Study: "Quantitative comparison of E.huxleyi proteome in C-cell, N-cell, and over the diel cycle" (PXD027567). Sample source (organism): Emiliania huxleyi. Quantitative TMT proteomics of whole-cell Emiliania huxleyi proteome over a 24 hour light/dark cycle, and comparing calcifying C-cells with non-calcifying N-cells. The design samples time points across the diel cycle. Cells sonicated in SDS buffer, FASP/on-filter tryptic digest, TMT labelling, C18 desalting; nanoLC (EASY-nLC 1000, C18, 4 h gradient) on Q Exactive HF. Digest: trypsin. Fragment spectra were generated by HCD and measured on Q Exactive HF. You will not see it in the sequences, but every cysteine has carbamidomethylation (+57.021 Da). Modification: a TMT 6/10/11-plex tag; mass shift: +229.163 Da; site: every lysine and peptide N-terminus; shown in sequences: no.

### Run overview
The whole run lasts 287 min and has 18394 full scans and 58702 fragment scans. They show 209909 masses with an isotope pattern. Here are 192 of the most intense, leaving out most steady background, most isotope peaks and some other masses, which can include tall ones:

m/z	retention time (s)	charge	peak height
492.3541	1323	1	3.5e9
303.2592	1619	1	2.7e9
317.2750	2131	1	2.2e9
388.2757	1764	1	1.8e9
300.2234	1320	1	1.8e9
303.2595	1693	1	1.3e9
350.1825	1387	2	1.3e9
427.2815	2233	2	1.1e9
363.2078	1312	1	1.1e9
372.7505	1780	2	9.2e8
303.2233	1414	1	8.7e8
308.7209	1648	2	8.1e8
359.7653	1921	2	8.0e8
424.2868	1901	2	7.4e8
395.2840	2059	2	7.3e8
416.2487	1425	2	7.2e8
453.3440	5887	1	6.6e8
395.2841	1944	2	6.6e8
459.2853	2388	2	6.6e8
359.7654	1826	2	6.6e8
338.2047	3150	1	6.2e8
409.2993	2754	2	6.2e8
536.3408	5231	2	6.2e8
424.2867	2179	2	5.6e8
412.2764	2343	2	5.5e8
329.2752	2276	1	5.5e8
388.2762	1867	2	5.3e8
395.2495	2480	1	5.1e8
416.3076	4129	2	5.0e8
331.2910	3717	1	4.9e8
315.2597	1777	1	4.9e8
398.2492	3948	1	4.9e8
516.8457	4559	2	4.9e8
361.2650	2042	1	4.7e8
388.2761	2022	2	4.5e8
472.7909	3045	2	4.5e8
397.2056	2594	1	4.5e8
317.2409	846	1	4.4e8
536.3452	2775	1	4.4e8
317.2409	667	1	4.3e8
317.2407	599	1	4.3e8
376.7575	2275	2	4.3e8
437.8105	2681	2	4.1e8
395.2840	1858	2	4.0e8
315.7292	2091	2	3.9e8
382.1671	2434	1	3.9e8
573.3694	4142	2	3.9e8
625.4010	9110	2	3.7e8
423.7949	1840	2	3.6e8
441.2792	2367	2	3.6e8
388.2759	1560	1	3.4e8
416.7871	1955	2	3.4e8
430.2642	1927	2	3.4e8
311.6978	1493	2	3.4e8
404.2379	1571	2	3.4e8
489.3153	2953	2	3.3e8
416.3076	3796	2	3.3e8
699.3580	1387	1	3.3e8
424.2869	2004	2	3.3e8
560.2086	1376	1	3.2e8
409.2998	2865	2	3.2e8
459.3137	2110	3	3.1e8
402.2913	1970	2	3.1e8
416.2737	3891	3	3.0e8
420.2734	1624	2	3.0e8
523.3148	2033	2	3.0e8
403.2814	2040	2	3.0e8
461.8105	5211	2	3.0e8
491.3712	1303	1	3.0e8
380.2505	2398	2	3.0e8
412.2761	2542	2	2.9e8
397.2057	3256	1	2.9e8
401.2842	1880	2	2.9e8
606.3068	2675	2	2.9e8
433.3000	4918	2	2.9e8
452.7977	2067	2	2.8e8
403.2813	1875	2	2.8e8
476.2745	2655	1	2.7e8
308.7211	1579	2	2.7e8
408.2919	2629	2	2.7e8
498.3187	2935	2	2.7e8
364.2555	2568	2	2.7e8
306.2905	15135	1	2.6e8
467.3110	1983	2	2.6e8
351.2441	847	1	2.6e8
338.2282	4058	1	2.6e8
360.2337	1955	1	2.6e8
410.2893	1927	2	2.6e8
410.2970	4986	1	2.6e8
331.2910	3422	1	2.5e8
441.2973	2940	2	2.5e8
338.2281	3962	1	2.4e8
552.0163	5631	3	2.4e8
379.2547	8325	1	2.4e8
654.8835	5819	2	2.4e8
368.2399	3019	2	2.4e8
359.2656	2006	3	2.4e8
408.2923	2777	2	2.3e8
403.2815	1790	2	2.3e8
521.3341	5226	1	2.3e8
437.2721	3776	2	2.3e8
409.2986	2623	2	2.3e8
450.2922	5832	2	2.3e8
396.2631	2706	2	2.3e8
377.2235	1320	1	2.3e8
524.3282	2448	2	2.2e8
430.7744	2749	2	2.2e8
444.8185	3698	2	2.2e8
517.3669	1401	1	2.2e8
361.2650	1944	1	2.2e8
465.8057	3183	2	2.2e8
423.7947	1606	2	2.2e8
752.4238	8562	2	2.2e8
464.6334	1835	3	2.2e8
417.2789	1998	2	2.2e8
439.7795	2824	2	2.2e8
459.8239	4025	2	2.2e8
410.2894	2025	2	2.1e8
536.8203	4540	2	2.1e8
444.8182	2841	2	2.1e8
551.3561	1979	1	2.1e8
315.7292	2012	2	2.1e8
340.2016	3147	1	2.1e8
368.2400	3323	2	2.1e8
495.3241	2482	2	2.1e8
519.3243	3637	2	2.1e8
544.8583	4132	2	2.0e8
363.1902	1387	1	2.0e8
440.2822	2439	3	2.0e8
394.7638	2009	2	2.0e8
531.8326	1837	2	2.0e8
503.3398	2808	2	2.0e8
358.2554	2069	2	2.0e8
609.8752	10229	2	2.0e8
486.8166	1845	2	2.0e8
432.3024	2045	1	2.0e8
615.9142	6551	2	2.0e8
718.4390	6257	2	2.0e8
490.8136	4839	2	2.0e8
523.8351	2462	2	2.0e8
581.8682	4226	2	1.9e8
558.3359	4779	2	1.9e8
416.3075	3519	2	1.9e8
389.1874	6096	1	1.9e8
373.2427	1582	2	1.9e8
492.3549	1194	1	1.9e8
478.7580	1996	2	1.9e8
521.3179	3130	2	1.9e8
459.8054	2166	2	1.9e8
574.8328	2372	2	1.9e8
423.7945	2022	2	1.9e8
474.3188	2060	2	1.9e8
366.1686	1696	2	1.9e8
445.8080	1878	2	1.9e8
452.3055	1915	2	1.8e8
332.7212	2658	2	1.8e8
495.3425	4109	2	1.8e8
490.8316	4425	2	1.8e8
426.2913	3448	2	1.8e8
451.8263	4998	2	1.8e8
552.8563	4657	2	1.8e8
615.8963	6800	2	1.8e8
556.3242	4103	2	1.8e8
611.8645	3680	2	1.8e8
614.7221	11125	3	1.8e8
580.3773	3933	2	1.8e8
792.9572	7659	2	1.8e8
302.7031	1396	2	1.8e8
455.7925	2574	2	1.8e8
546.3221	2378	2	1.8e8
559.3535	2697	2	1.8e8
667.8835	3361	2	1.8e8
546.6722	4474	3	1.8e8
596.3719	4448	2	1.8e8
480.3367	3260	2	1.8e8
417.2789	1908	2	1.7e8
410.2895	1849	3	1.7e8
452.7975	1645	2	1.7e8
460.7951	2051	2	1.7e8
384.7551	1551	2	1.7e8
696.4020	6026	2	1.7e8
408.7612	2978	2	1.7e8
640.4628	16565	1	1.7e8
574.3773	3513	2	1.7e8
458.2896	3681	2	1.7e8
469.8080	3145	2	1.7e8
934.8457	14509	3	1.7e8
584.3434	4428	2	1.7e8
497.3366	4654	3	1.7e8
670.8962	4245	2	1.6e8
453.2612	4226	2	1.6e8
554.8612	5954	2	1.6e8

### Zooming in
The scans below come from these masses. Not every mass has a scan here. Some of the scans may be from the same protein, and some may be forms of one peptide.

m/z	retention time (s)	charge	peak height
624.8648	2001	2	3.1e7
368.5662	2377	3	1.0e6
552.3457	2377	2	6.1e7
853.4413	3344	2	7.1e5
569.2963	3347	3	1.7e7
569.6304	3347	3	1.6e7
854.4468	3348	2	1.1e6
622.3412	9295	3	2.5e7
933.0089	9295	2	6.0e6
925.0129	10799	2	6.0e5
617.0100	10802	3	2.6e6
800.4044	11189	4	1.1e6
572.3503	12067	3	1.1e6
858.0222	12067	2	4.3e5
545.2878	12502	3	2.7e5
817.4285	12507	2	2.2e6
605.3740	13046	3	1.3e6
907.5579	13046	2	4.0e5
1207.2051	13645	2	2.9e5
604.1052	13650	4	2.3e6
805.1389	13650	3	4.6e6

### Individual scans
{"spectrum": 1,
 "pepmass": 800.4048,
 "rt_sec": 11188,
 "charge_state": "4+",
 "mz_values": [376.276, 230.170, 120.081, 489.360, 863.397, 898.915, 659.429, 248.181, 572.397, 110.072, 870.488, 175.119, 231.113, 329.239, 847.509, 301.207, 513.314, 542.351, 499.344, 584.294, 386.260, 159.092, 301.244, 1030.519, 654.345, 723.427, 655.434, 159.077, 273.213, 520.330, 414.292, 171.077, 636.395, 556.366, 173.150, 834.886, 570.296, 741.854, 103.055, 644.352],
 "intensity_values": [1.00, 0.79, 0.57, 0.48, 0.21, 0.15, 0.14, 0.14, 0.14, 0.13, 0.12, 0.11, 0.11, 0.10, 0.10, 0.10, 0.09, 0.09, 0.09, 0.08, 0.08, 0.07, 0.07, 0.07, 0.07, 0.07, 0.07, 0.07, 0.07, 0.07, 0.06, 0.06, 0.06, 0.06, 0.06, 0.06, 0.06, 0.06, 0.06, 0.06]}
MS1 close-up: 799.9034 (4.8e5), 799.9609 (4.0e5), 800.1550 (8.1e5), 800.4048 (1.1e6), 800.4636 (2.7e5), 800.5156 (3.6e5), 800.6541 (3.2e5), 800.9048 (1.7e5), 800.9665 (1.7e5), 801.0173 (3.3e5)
Peak annotations:
376.276: y1 +K
489.360: y2 +I
636.395: y3 +M[Oxidation]
723.427: y4 +S
329.239: b1 +V
386.260: b2 +G
499.344: b3 +L
556.366: b4 +G
870.488: b7 +AQD
1030.519: b8 +C
584.294: b9++ +H
741.854: b11++ +WE
834.886: b13++ +DA
863.397: b14++ +G
898.915: b15++ +A
572.397: y3-CH4SO
659.429: y4-CH4SO
847.509: y6-CH4SO
301.244: a1
159.077: int. TG
110.072: imm(H)
120.081: imm(F)
159.092: imm(W)
230.170: intact tag
Top hit: VGLGAQDCHWEDAGAFTGAISTSM[Oxidation]IK selected as M+2
Match confidence: confident, 99%
Source protein: Triosephosphate isomerase (TIM, R1CNI7)

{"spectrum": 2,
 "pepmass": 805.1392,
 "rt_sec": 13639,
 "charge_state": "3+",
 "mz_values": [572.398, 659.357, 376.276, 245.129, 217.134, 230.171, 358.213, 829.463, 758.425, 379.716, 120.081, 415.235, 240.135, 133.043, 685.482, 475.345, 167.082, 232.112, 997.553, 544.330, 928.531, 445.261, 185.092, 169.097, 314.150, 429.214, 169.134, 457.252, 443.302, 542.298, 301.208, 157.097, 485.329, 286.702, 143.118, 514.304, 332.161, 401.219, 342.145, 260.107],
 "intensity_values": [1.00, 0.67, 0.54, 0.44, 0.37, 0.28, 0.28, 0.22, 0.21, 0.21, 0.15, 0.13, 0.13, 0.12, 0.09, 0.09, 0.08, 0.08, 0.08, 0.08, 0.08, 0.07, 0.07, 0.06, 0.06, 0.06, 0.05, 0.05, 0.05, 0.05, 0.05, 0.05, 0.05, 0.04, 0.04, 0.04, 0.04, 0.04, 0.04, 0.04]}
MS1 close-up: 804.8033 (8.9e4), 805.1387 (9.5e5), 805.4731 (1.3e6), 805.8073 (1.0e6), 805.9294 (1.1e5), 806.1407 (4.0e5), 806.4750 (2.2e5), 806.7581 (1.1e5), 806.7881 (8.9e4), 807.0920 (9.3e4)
Peak annotations:
376.276: y1 +K
475.345: y2 +V
572.398: y3 +P
286.702: y3++
685.482: y4 +I
301.208: b1 +A
445.261: b3 +SG
544.330: b4 +V
659.357: b5 +D
758.425: b6 +V
829.463: b7 +A
928.531: b8 +V
157.097: int. GV
167.082: int. PS-H2O
185.092: int. PS
217.134: int. PF-CO
232.112: int. VC-CO
245.129: int. PF
260.107: int. VC
314.150: int. SPF-H2O
332.161: int. SPF
358.213: int. PFL
429.214: int. PSPF
542.298: int. PSPFL
120.081: imm(F)
133.043: imm(C(cam))
230.171: intact tag
Top hit: ASGVDVAVCVPSPFLIPVK
Match confidence: confident, 99%
Source protein: Triosephosphate isomerase (TIM, R1CNI7)

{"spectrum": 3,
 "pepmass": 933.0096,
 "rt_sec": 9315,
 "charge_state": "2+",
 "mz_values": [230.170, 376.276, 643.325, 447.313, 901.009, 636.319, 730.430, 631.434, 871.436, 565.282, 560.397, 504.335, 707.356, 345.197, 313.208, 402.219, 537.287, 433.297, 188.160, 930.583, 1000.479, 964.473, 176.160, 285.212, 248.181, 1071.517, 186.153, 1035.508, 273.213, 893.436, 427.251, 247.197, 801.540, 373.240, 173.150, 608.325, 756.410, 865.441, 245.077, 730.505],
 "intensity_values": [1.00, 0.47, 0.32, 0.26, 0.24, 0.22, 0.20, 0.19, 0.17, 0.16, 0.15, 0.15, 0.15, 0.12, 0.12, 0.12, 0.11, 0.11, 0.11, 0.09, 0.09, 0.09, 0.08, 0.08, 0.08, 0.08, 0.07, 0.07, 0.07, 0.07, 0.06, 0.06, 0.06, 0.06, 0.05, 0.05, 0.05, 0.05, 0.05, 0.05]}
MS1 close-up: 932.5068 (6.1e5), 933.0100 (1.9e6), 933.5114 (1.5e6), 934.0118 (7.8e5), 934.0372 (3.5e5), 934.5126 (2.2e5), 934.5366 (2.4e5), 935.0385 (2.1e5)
Peak annotations:
376.276: y1 +K
447.313: y2 +A
560.397: y3 +L
631.434: y4 +A
730.505: y5 +V
801.540: y6 +A
930.583: y7 +E
427.251: b2-CH4SO
643.325: b4-CH4SO
756.410: b5-CH4SO
871.436: b6-CH4SO
1000.479: b7-CH4SO
1071.517: b8-CH4SO
901.009: precursor-CH4SO++
230.170: intact tag
Top hit: M[Oxidation]NTDLDEAVALAK
Match confidence: confident, 98%
Source protein: Triosephosphate isomerase (TIM, R1CNI7)
Probably co-isolated: DGYAAWAAVPEAGK (2+), giving b2 402.219, y2 433.297, y3 504.335, b3 565.282, b4 636.319, b5 707.356, y5 730.430, b6 893.436, b7 964.473, b8 1035.508

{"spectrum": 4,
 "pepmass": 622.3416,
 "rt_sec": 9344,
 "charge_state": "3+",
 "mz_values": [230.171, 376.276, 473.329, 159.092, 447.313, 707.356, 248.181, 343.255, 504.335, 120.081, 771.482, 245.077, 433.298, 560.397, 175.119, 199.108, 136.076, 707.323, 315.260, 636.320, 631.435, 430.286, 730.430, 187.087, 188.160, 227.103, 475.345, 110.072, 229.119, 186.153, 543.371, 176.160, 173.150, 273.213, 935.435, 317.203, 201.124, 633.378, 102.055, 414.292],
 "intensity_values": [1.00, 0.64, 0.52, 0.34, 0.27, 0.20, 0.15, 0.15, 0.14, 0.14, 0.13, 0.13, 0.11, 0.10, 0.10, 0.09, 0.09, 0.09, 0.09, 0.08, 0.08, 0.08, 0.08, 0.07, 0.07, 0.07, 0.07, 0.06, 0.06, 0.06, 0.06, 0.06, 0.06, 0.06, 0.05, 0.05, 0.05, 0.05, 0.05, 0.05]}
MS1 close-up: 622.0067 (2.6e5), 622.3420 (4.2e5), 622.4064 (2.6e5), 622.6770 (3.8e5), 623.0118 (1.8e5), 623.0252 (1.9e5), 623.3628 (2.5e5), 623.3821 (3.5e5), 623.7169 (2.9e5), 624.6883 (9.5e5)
Same neutral mass as scan 3, at another charge and at about the same time. The peaks in common include scan 3's y1, y2, y3 and y4.
Peak annotations:
376.276: y1 +K
447.313: y2 +A
560.397: y3 +L
631.435: y4 +A
707.323: b4
935.435: b6 +LD
430.286: y2-NH3
543.371: y3-NH3
102.055: imm(E)
230.171: intact tag
Top hit: M[Oxidation]NTDLDEAVALAK
Match confidence: confident, 99%
Source protein: Triosephosphate isomerase (TIM, R1CNI7)

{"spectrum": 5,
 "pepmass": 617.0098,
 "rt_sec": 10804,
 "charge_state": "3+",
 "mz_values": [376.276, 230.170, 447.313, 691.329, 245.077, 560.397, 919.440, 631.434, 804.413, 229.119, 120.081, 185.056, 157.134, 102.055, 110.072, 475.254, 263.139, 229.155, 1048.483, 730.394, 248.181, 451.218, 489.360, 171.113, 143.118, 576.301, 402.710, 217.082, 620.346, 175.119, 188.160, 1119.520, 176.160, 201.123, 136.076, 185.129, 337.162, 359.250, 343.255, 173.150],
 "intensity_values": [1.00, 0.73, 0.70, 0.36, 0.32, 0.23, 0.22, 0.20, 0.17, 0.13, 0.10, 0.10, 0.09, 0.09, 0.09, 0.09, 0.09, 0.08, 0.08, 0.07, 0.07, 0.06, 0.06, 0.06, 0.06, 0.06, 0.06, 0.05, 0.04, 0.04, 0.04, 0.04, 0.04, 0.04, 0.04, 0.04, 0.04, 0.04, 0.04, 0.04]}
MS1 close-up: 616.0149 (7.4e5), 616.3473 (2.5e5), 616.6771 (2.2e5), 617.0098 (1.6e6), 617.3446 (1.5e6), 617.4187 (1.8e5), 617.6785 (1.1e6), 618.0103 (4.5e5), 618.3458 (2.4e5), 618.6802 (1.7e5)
Relative to scan 4, this peptide measures about 16.00 Da lighter. Recurring here: scan 4's y1, y2, y3 and y4. Moved by the same mass: that scan's b4 to 691.329, b6 to 919.440.
Peak annotations:
376.276: y1 +K
447.313: y2 +A
560.397: y3 +L
631.434: y4 +A
475.254: b2 +MN
576.301: b3 +T
691.329: b4 +D
804.413: b5 +L
919.440: b6 +D
1048.483: b7 +E
1119.520: b8 +A
359.250: y1-NH3
143.118: int. AV-CO
157.134: int. AL-CO
171.113: int. AV
185.129: int. AL
201.123: int. DL-CO
217.082: int. TD
229.119: int. DL
245.077: int. DE
102.055: imm(E)
230.170: intact tag
Top hit: MNTDLDEAVALAK
Match confidence: confident, 99%
Source protein: Triosephosphate isomerase (TIM, R1CNI7)

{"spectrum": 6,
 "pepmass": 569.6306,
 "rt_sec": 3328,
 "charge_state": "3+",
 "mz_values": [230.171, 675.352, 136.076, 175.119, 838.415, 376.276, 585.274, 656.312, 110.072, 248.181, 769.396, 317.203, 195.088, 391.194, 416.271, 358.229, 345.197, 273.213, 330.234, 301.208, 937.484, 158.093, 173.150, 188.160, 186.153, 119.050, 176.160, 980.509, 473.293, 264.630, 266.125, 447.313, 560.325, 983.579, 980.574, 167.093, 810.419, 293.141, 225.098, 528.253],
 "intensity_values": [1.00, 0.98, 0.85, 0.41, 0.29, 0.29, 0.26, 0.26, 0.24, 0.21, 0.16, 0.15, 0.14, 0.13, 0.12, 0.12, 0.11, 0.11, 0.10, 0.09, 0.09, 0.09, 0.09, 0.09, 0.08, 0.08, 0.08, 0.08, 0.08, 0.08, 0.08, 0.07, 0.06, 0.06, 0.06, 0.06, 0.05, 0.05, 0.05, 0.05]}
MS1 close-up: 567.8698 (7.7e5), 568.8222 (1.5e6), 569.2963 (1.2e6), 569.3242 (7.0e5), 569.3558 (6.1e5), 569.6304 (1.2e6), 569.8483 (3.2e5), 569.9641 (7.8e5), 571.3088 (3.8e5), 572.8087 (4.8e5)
Peak annotations:
175.119: y1 +R
391.194: y3 +SE
528.253: y4 +H
264.630: y4++
585.274: y5 +G
293.141: y5++
656.312: y6 +A
769.396: y7 +L
317.203: b1 +S
416.271: b2 +V
473.293: b3 +G
560.325: b4 +S
675.352: b5 +D
838.415: b6 +Y
937.484: b7 +V
158.093: y1-NH3
810.419: a6
167.093: int. GH-CO
195.088: int. GH
225.098: int. HS
266.125: int. AGH
110.072: imm(H)
136.076: imm(Y)
230.171: intact tag
Top hit: SVGSDYVLAGHSER selected as M+1
Match confidence: confident, 99%
Source protein: Triosephosphate isomerase (TIM, R1CNI7)

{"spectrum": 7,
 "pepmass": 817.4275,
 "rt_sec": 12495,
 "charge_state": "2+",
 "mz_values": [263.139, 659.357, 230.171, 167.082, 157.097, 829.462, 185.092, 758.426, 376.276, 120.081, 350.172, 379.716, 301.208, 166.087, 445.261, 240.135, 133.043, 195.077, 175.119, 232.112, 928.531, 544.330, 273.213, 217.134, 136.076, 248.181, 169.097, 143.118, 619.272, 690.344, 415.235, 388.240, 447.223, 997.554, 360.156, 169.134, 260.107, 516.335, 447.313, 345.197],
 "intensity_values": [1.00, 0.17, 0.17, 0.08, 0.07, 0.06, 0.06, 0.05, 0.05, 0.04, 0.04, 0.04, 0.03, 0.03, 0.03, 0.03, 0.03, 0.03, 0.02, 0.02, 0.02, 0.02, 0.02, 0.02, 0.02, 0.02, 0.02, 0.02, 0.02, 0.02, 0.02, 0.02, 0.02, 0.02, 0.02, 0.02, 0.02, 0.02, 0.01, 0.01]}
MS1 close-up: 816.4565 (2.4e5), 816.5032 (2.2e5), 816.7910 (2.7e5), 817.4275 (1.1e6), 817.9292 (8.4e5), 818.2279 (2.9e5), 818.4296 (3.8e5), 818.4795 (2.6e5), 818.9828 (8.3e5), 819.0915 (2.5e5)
Compared with scan 2, this peptide measures about 779.56 Da lighter. Recurring here: scan 2's b1, b3, b4, b5, b6, b7 and b8.
Peak annotations:
166.087: y1 +F
263.139: y2 +P
350.172: y3 +S
447.223: y4 +P
301.208: b1 +A
388.240: b2 +S
445.261: b3 +G
544.330: b4 +V
659.357: b5 +D
758.426: b6 +V
829.462: b7 +A
928.531: b8 +V
273.213: a1
516.335: a4
157.097: int. GV
167.082: int. PS-H2O
185.092: int. PS
232.112: int. VC-CO
260.107: int. VC
120.081: imm(F)
133.043: imm(C(cam))
230.171: intact tag
Top hit: ASGVDVAVCVPSPF
Match confidence: confident, 99%
Source protein: Triosephosphate isomerase (TIM, R1CNI7)

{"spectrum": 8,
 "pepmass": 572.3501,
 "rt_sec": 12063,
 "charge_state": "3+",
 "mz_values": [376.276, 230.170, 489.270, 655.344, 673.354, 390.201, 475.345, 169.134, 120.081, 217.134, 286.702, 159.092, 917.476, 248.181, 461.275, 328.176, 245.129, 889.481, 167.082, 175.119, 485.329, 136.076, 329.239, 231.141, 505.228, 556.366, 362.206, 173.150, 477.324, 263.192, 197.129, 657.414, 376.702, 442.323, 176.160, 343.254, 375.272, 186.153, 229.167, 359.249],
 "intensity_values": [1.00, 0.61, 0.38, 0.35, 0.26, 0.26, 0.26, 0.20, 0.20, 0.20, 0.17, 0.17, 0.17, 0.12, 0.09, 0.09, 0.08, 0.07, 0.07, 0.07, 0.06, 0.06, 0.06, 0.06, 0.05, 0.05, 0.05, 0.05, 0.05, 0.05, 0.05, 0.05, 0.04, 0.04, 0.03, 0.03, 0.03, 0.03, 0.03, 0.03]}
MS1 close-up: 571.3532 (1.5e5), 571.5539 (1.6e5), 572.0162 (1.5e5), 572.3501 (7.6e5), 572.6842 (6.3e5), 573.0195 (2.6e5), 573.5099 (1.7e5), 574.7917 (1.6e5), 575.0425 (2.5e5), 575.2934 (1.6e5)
Relative to scan 2, this peptide measures about 698.37 Da lighter. Recurring here: that scan's y1, y2 and y3++.
Peak annotations:
376.276: y1 +K
475.345: y2 +V
286.702: y3++ +P
390.201: b1 +C
489.270: b2 +V
673.354: b4 +PS
917.476: b6 +PF
359.249: y1-NH3
655.344: b4-H2O
362.206: a1
461.275: a2
889.481: a6
169.134: int. VP-CO
197.129: int. VP
217.134: int. PF-CO
245.129: int. PF
120.081: imm(F)
230.170: intact tag
Top hit: CVPSPFLIPVK
Match confidence: confident, 99%
Source protein: Triosephosphate isomerase (TIM, R1CNI7)

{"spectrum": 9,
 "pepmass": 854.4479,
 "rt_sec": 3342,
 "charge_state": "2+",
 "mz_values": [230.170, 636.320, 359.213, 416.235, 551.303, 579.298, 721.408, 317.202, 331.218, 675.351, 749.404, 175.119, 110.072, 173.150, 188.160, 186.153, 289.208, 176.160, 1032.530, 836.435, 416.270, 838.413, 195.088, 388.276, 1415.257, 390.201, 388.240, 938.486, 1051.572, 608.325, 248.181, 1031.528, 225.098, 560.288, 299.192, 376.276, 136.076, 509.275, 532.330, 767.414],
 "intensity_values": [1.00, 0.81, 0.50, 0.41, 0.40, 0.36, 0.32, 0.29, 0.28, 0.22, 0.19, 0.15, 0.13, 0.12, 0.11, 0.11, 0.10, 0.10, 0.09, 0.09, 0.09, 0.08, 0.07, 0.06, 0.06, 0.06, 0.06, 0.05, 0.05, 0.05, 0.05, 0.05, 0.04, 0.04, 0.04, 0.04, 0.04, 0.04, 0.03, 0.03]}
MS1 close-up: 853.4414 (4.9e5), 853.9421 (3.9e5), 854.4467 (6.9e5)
Peak annotations:
175.119: y1 +R
1031.528: y9
317.202: b1 +S
416.270: b2 +V
675.351: b5 +GSD
838.413: b6 +Y
289.208: a1
388.276: a2
110.072: imm(H)
136.076: imm(Y)
230.170: intact tag
1032.530: y9 isotope
Top hit: SVGSDYVLAGHSER selected as M+2
Match confidence: tentative, 55%
Source protein: Triosephosphate isomerase (TIM, R1CNI7), if the peptide is right

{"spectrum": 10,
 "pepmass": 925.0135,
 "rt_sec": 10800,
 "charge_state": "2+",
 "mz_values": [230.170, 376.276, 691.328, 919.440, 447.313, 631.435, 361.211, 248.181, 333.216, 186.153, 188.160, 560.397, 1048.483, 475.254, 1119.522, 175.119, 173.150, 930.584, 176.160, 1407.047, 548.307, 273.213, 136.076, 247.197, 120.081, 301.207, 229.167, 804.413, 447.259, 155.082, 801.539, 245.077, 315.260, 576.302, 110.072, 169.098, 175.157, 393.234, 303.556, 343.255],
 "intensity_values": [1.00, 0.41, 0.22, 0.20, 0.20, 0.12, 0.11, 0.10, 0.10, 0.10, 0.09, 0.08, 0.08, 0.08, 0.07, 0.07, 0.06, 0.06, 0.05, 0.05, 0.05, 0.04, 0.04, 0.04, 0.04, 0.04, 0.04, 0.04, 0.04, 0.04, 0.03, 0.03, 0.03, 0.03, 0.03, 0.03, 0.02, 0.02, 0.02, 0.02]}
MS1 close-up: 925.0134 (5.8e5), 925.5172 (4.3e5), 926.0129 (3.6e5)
Same neutral mass as scan 5, at another charge and at about the same time. Shared peaks include scan 5's b5, b6, b7, b8, y1, y2, y3 and y4.
Peak annotations:
376.276: y1 +K
447.313: y2 +A
560.397: y3 +L
631.435: y4 +A
801.539: y6 +AV
930.584: y7 +E
361.211: b1 +M
475.254: b2 +N
576.302: b3 +T
691.328: b4 +D
804.413: b5 +L
919.440: b6 +D
1048.483: b7 +E
1119.522: b8 +A
333.216: a1
447.259: a2
548.307: a3
245.077: int. DE
230.170: intact tag
Top hit: MNTDLDEAVALAK
Match confidence: confident, 99%
Source protein: Triosephosphate isomerase (TIM, R1CNI7)

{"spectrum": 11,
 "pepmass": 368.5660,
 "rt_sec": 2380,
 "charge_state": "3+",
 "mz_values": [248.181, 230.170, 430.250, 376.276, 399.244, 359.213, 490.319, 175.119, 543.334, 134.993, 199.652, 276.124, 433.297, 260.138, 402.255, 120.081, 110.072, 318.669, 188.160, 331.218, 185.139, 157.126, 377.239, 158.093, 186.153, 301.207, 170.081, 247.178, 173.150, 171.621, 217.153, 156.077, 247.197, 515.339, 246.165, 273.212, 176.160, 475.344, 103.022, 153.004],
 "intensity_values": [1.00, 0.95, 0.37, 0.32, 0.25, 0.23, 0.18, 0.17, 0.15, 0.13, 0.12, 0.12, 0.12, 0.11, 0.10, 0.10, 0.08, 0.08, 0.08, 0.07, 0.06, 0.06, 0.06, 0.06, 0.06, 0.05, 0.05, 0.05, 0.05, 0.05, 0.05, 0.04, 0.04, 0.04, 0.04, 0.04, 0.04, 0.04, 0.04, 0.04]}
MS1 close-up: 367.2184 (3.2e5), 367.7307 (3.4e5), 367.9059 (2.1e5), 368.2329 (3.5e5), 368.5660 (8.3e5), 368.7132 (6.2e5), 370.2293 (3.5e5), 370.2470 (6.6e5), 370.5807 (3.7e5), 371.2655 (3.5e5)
Peak annotations:
376.276: y1 +K
433.297: y2 +G
217.153: y2++
490.319: y3 +G
359.213: b1 +E
430.250: b2 +A
543.334: b3 +L
331.218: a1
402.255: a2
515.339: a3
230.170: intact tag
Top hit: EALAGGK
Match confidence: confident, 99%
Source protein: Triosephosphate isomerase (TIM, R1CNI7)

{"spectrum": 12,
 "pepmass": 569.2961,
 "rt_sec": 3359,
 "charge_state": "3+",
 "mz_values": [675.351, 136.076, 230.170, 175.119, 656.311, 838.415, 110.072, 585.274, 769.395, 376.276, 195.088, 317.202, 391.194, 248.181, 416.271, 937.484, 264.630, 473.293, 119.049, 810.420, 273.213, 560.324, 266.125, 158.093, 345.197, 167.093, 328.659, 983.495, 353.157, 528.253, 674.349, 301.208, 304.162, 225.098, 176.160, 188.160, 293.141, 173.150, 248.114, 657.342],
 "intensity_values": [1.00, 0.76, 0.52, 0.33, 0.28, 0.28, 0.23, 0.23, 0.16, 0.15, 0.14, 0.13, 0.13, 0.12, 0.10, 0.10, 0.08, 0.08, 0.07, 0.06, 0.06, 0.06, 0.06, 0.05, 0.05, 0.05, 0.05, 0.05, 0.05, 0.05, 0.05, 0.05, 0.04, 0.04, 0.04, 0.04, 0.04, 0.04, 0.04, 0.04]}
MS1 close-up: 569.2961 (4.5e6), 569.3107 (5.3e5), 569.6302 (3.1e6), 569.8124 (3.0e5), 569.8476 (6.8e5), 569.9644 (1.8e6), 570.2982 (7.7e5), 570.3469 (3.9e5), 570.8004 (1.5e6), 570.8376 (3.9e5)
Peak annotations:
175.119: y1 +R
304.162: y2 +E
391.194: y3 +S
528.253: y4 +H
264.630: y4++
585.274: y5 +G
293.141: y5++
656.311: y6 +A
328.659: y6++
769.395: y7 +L
317.202: b1 +S
416.271: b2 +V
473.293: b3 +G
560.324: b4 +S
675.351: b5 +D
838.415: b6 +Y
937.484: b7 +V
158.093: y1-NH3
657.342: b5-H2O
810.420: a6
167.093: int. GH-CO
195.088: int. GH
225.098: int. HS
266.125: int. AGH
353.157: int. AGHS
110.072: imm(H)
136.076: imm(Y)
230.170: intact tag
Top hit: SVGSDYVLAGHSER
Match confidence: confident, 99%
Source protein: Triosephosphate isomerase (TIM, R1CNI7)

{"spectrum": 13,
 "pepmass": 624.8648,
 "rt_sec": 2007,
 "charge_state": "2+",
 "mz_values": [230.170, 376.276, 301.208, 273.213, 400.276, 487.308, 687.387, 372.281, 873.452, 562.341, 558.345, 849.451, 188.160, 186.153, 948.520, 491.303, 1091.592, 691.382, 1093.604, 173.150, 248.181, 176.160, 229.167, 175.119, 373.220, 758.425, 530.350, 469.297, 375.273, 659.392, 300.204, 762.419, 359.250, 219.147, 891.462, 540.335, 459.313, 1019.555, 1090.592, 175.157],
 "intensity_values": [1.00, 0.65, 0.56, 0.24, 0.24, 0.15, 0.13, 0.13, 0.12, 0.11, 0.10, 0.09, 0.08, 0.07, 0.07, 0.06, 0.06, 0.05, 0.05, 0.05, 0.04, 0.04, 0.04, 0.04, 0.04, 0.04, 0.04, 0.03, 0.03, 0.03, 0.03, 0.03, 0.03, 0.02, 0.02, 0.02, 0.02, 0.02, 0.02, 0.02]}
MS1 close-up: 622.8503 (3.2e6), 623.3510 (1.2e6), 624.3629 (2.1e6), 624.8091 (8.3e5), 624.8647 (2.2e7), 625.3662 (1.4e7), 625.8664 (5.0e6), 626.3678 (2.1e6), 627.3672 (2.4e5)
Peak annotations:
376.276: y1 +K
491.303: y2 +D
562.341: y3 +A
691.382: y4 +E
762.419: y5 +A
849.451: y6 +S
948.520: y7 +V
301.208: b1 +A
400.276: b2 +V
487.308: b3 +S
558.345: b4 +A
687.387: b5 +E
758.425: b6 +A
873.452: b7 +D
359.250: y1-NH3
469.297: b3-H2O
540.335: b4-H2O
273.213: a1
372.281: a2
459.313: a3
530.350: a4
659.392: a5
230.170: intact tag
Top hit: AVSAEADK
Match confidence: confident, 99%
Source protein: Triosephosphate isomerase (TIM, R1CNI7)

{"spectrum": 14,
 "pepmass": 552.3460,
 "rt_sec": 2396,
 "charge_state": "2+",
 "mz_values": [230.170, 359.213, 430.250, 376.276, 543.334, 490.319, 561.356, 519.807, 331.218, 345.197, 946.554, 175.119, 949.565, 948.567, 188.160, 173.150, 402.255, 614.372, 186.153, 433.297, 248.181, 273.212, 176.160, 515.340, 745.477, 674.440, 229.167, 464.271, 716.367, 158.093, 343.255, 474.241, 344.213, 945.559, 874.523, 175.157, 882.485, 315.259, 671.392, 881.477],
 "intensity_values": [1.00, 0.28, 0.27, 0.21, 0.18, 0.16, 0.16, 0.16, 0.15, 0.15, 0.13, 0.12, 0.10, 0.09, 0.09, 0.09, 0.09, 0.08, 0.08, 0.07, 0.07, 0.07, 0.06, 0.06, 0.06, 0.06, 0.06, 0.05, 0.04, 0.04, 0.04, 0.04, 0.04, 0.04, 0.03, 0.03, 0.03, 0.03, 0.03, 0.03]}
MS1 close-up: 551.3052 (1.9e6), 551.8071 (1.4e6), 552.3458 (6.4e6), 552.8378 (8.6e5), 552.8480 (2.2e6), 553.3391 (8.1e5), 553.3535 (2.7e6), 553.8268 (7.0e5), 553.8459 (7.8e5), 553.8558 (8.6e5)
The same neutral mass as scan 11, in a different charge state and at about the same time. Recurring here: that scan's b1, b2, b3, y1, y2 and y3.
Peak annotations:
376.276: y1 +K
433.297: y2 +G
490.319: y3 +G
561.356: y4 +A
674.440: y5 +L
745.477: y6 +A
359.213: b1 +E
430.250: b2 +A
543.334: b3 +L
614.372: b4 +A
671.392: b5 +G
331.218: a1
402.255: a2
515.340: a3
230.170: intact tag
Top hit: EALAGGK
Match confidence: confident, 99%
Source protein: Triosephosphate isomerase (TIM, R1CNI7)

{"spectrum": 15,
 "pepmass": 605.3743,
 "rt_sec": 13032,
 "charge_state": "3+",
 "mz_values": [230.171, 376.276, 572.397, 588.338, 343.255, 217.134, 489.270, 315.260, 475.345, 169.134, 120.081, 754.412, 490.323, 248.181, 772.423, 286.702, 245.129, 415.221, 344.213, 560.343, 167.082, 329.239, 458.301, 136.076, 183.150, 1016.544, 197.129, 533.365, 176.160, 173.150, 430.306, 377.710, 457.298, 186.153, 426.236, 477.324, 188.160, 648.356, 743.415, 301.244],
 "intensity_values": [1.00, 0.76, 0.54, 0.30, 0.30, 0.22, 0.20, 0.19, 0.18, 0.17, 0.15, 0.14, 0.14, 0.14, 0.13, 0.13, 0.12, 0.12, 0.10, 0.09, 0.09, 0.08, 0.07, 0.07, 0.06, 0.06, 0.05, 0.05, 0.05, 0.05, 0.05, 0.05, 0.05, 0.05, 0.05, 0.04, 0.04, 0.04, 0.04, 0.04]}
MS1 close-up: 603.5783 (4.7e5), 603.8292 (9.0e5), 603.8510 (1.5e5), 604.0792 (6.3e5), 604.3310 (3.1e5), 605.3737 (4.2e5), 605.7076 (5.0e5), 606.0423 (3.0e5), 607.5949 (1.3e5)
Against scan 8, the neutral mass is about 99.07 Da heavier. The peaks in common include that scan's y1, y2 and y3++. Shifted by that mass: that scan's b1 to 489.270 (b2 here), b2 to 588.338 (b3 here), b4 to 772.423 (b5 here), b6 to 1016.544 (b7 here).
Peak annotations:
376.276: y1 +K
475.345: y2 +V
572.397: y3 +P
286.702: y3++
329.239: b1 +V
489.270: b2 +C
588.338: b3 +V
772.423: b5 +PS
1016.544: b7 +PF
754.412: b5-H2O
301.244: a1
560.343: a3
169.134: int. VP-CO
197.129: int. VP
217.134: int. PF-CO
245.129: int. PF
120.081: imm(F)
230.171: intact tag
Top hit: VCVPSPFLIPVK
Match confidence: confident, 99%
Source protein: Triosephosphate isomerase (TIM, R1CNI7)

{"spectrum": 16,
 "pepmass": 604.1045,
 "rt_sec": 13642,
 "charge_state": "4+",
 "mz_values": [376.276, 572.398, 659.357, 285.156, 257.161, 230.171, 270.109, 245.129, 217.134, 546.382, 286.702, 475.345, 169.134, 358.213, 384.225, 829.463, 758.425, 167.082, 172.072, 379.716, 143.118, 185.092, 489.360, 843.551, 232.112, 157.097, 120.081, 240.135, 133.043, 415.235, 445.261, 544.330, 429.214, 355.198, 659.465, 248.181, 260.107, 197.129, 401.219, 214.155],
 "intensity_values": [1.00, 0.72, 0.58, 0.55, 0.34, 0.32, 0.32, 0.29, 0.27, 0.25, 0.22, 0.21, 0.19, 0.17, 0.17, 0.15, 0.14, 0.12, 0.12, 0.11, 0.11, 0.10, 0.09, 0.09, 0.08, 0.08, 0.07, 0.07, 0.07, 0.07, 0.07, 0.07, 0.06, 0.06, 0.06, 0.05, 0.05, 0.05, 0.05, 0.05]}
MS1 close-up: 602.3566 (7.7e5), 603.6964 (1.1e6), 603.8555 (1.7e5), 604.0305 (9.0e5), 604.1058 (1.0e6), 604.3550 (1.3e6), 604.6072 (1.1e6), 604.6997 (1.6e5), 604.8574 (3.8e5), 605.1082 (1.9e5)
The same neutral mass as scan 2, in a different charge state and at about the same time. Shared peaks include scan 2's b4, b5, b6, b7, y1, y2, y3 and y3++.
Peak annotations:
376.276: y1 +K
475.345: y2 +V
572.398: y3 +P
286.702: y3++
445.261: b3 +ASG
544.330: b4 +V
659.357: b5 +D
758.425: b6 +V
829.463: b7 +A
157.097: int. GV
167.082: int. PS-H2O
169.134: int. VP-CO
185.092: int. PS
197.129: int. VP
217.134: int. PF-CO
232.112: int. VC-CO
245.129: int. PF
260.107: int. VC
358.213: int. PFL
429.214: int. PSPF
120.081: imm(F)
133.043: imm(C(cam))
230.171: intact tag
Top hit: ASGVDVAVCVPSPFLIPVK
Match confidence: fairly confident, 90%
Source protein: Triosephosphate isomerase (TIM, R1CNI7)

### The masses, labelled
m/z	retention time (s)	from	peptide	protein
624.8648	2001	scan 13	AVSAEADK	TIM
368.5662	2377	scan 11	EALAGGK	TIM
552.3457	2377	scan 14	EALAGGK	TIM
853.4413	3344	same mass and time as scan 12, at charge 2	SVGSDYVLAGHSER	TIM
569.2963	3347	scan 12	SVGSDYVLAGHSER	TIM
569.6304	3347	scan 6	SVGSDYVLAGHSER selected as M+1	TIM
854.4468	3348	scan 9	SVGSDYVLAGHSER selected as M+2 (uncertain)	TIM, if the peptide is right
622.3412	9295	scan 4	M[Oxidation]NTDLDEAVALAK	TIM
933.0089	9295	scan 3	M[Oxidation]NTDLDEAVALAK	TIM
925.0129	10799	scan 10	MNTDLDEAVALAK	TIM
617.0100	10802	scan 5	MNTDLDEAVALAK	TIM
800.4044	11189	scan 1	VGLGAQDCHWEDAGAFTGAISTSM[Oxidation]IK selected as M+2	TIM
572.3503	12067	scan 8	CVPSPFLIPVK	TIM
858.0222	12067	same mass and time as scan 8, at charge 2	CVPSPFLIPVK	TIM
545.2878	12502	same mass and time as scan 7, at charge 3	ASGVDVAVCVPSPF	TIM
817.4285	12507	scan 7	ASGVDVAVCVPSPF	TIM
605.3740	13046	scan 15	VCVPSPFLIPVK	TIM
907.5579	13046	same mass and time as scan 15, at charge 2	VCVPSPFLIPVK	TIM
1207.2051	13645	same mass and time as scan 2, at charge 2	ASGVDVAVCVPSPFLIPVK	TIM
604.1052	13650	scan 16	ASGVDVAVCVPSPFLIPVK	TIM
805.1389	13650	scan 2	ASGVDVAVCVPSPFLIPVK	TIM

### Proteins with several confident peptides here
- Scans 1, 2, 3, 4, 5, 6, 7, 8, 10, 11, 12, 13, 14, 15 and 16: 9 peptides of Triosephosphate isomerase (TIM, R1CNI7). These scans cover residues 13-99 of its 253 residues. Scan 9 may belong here too.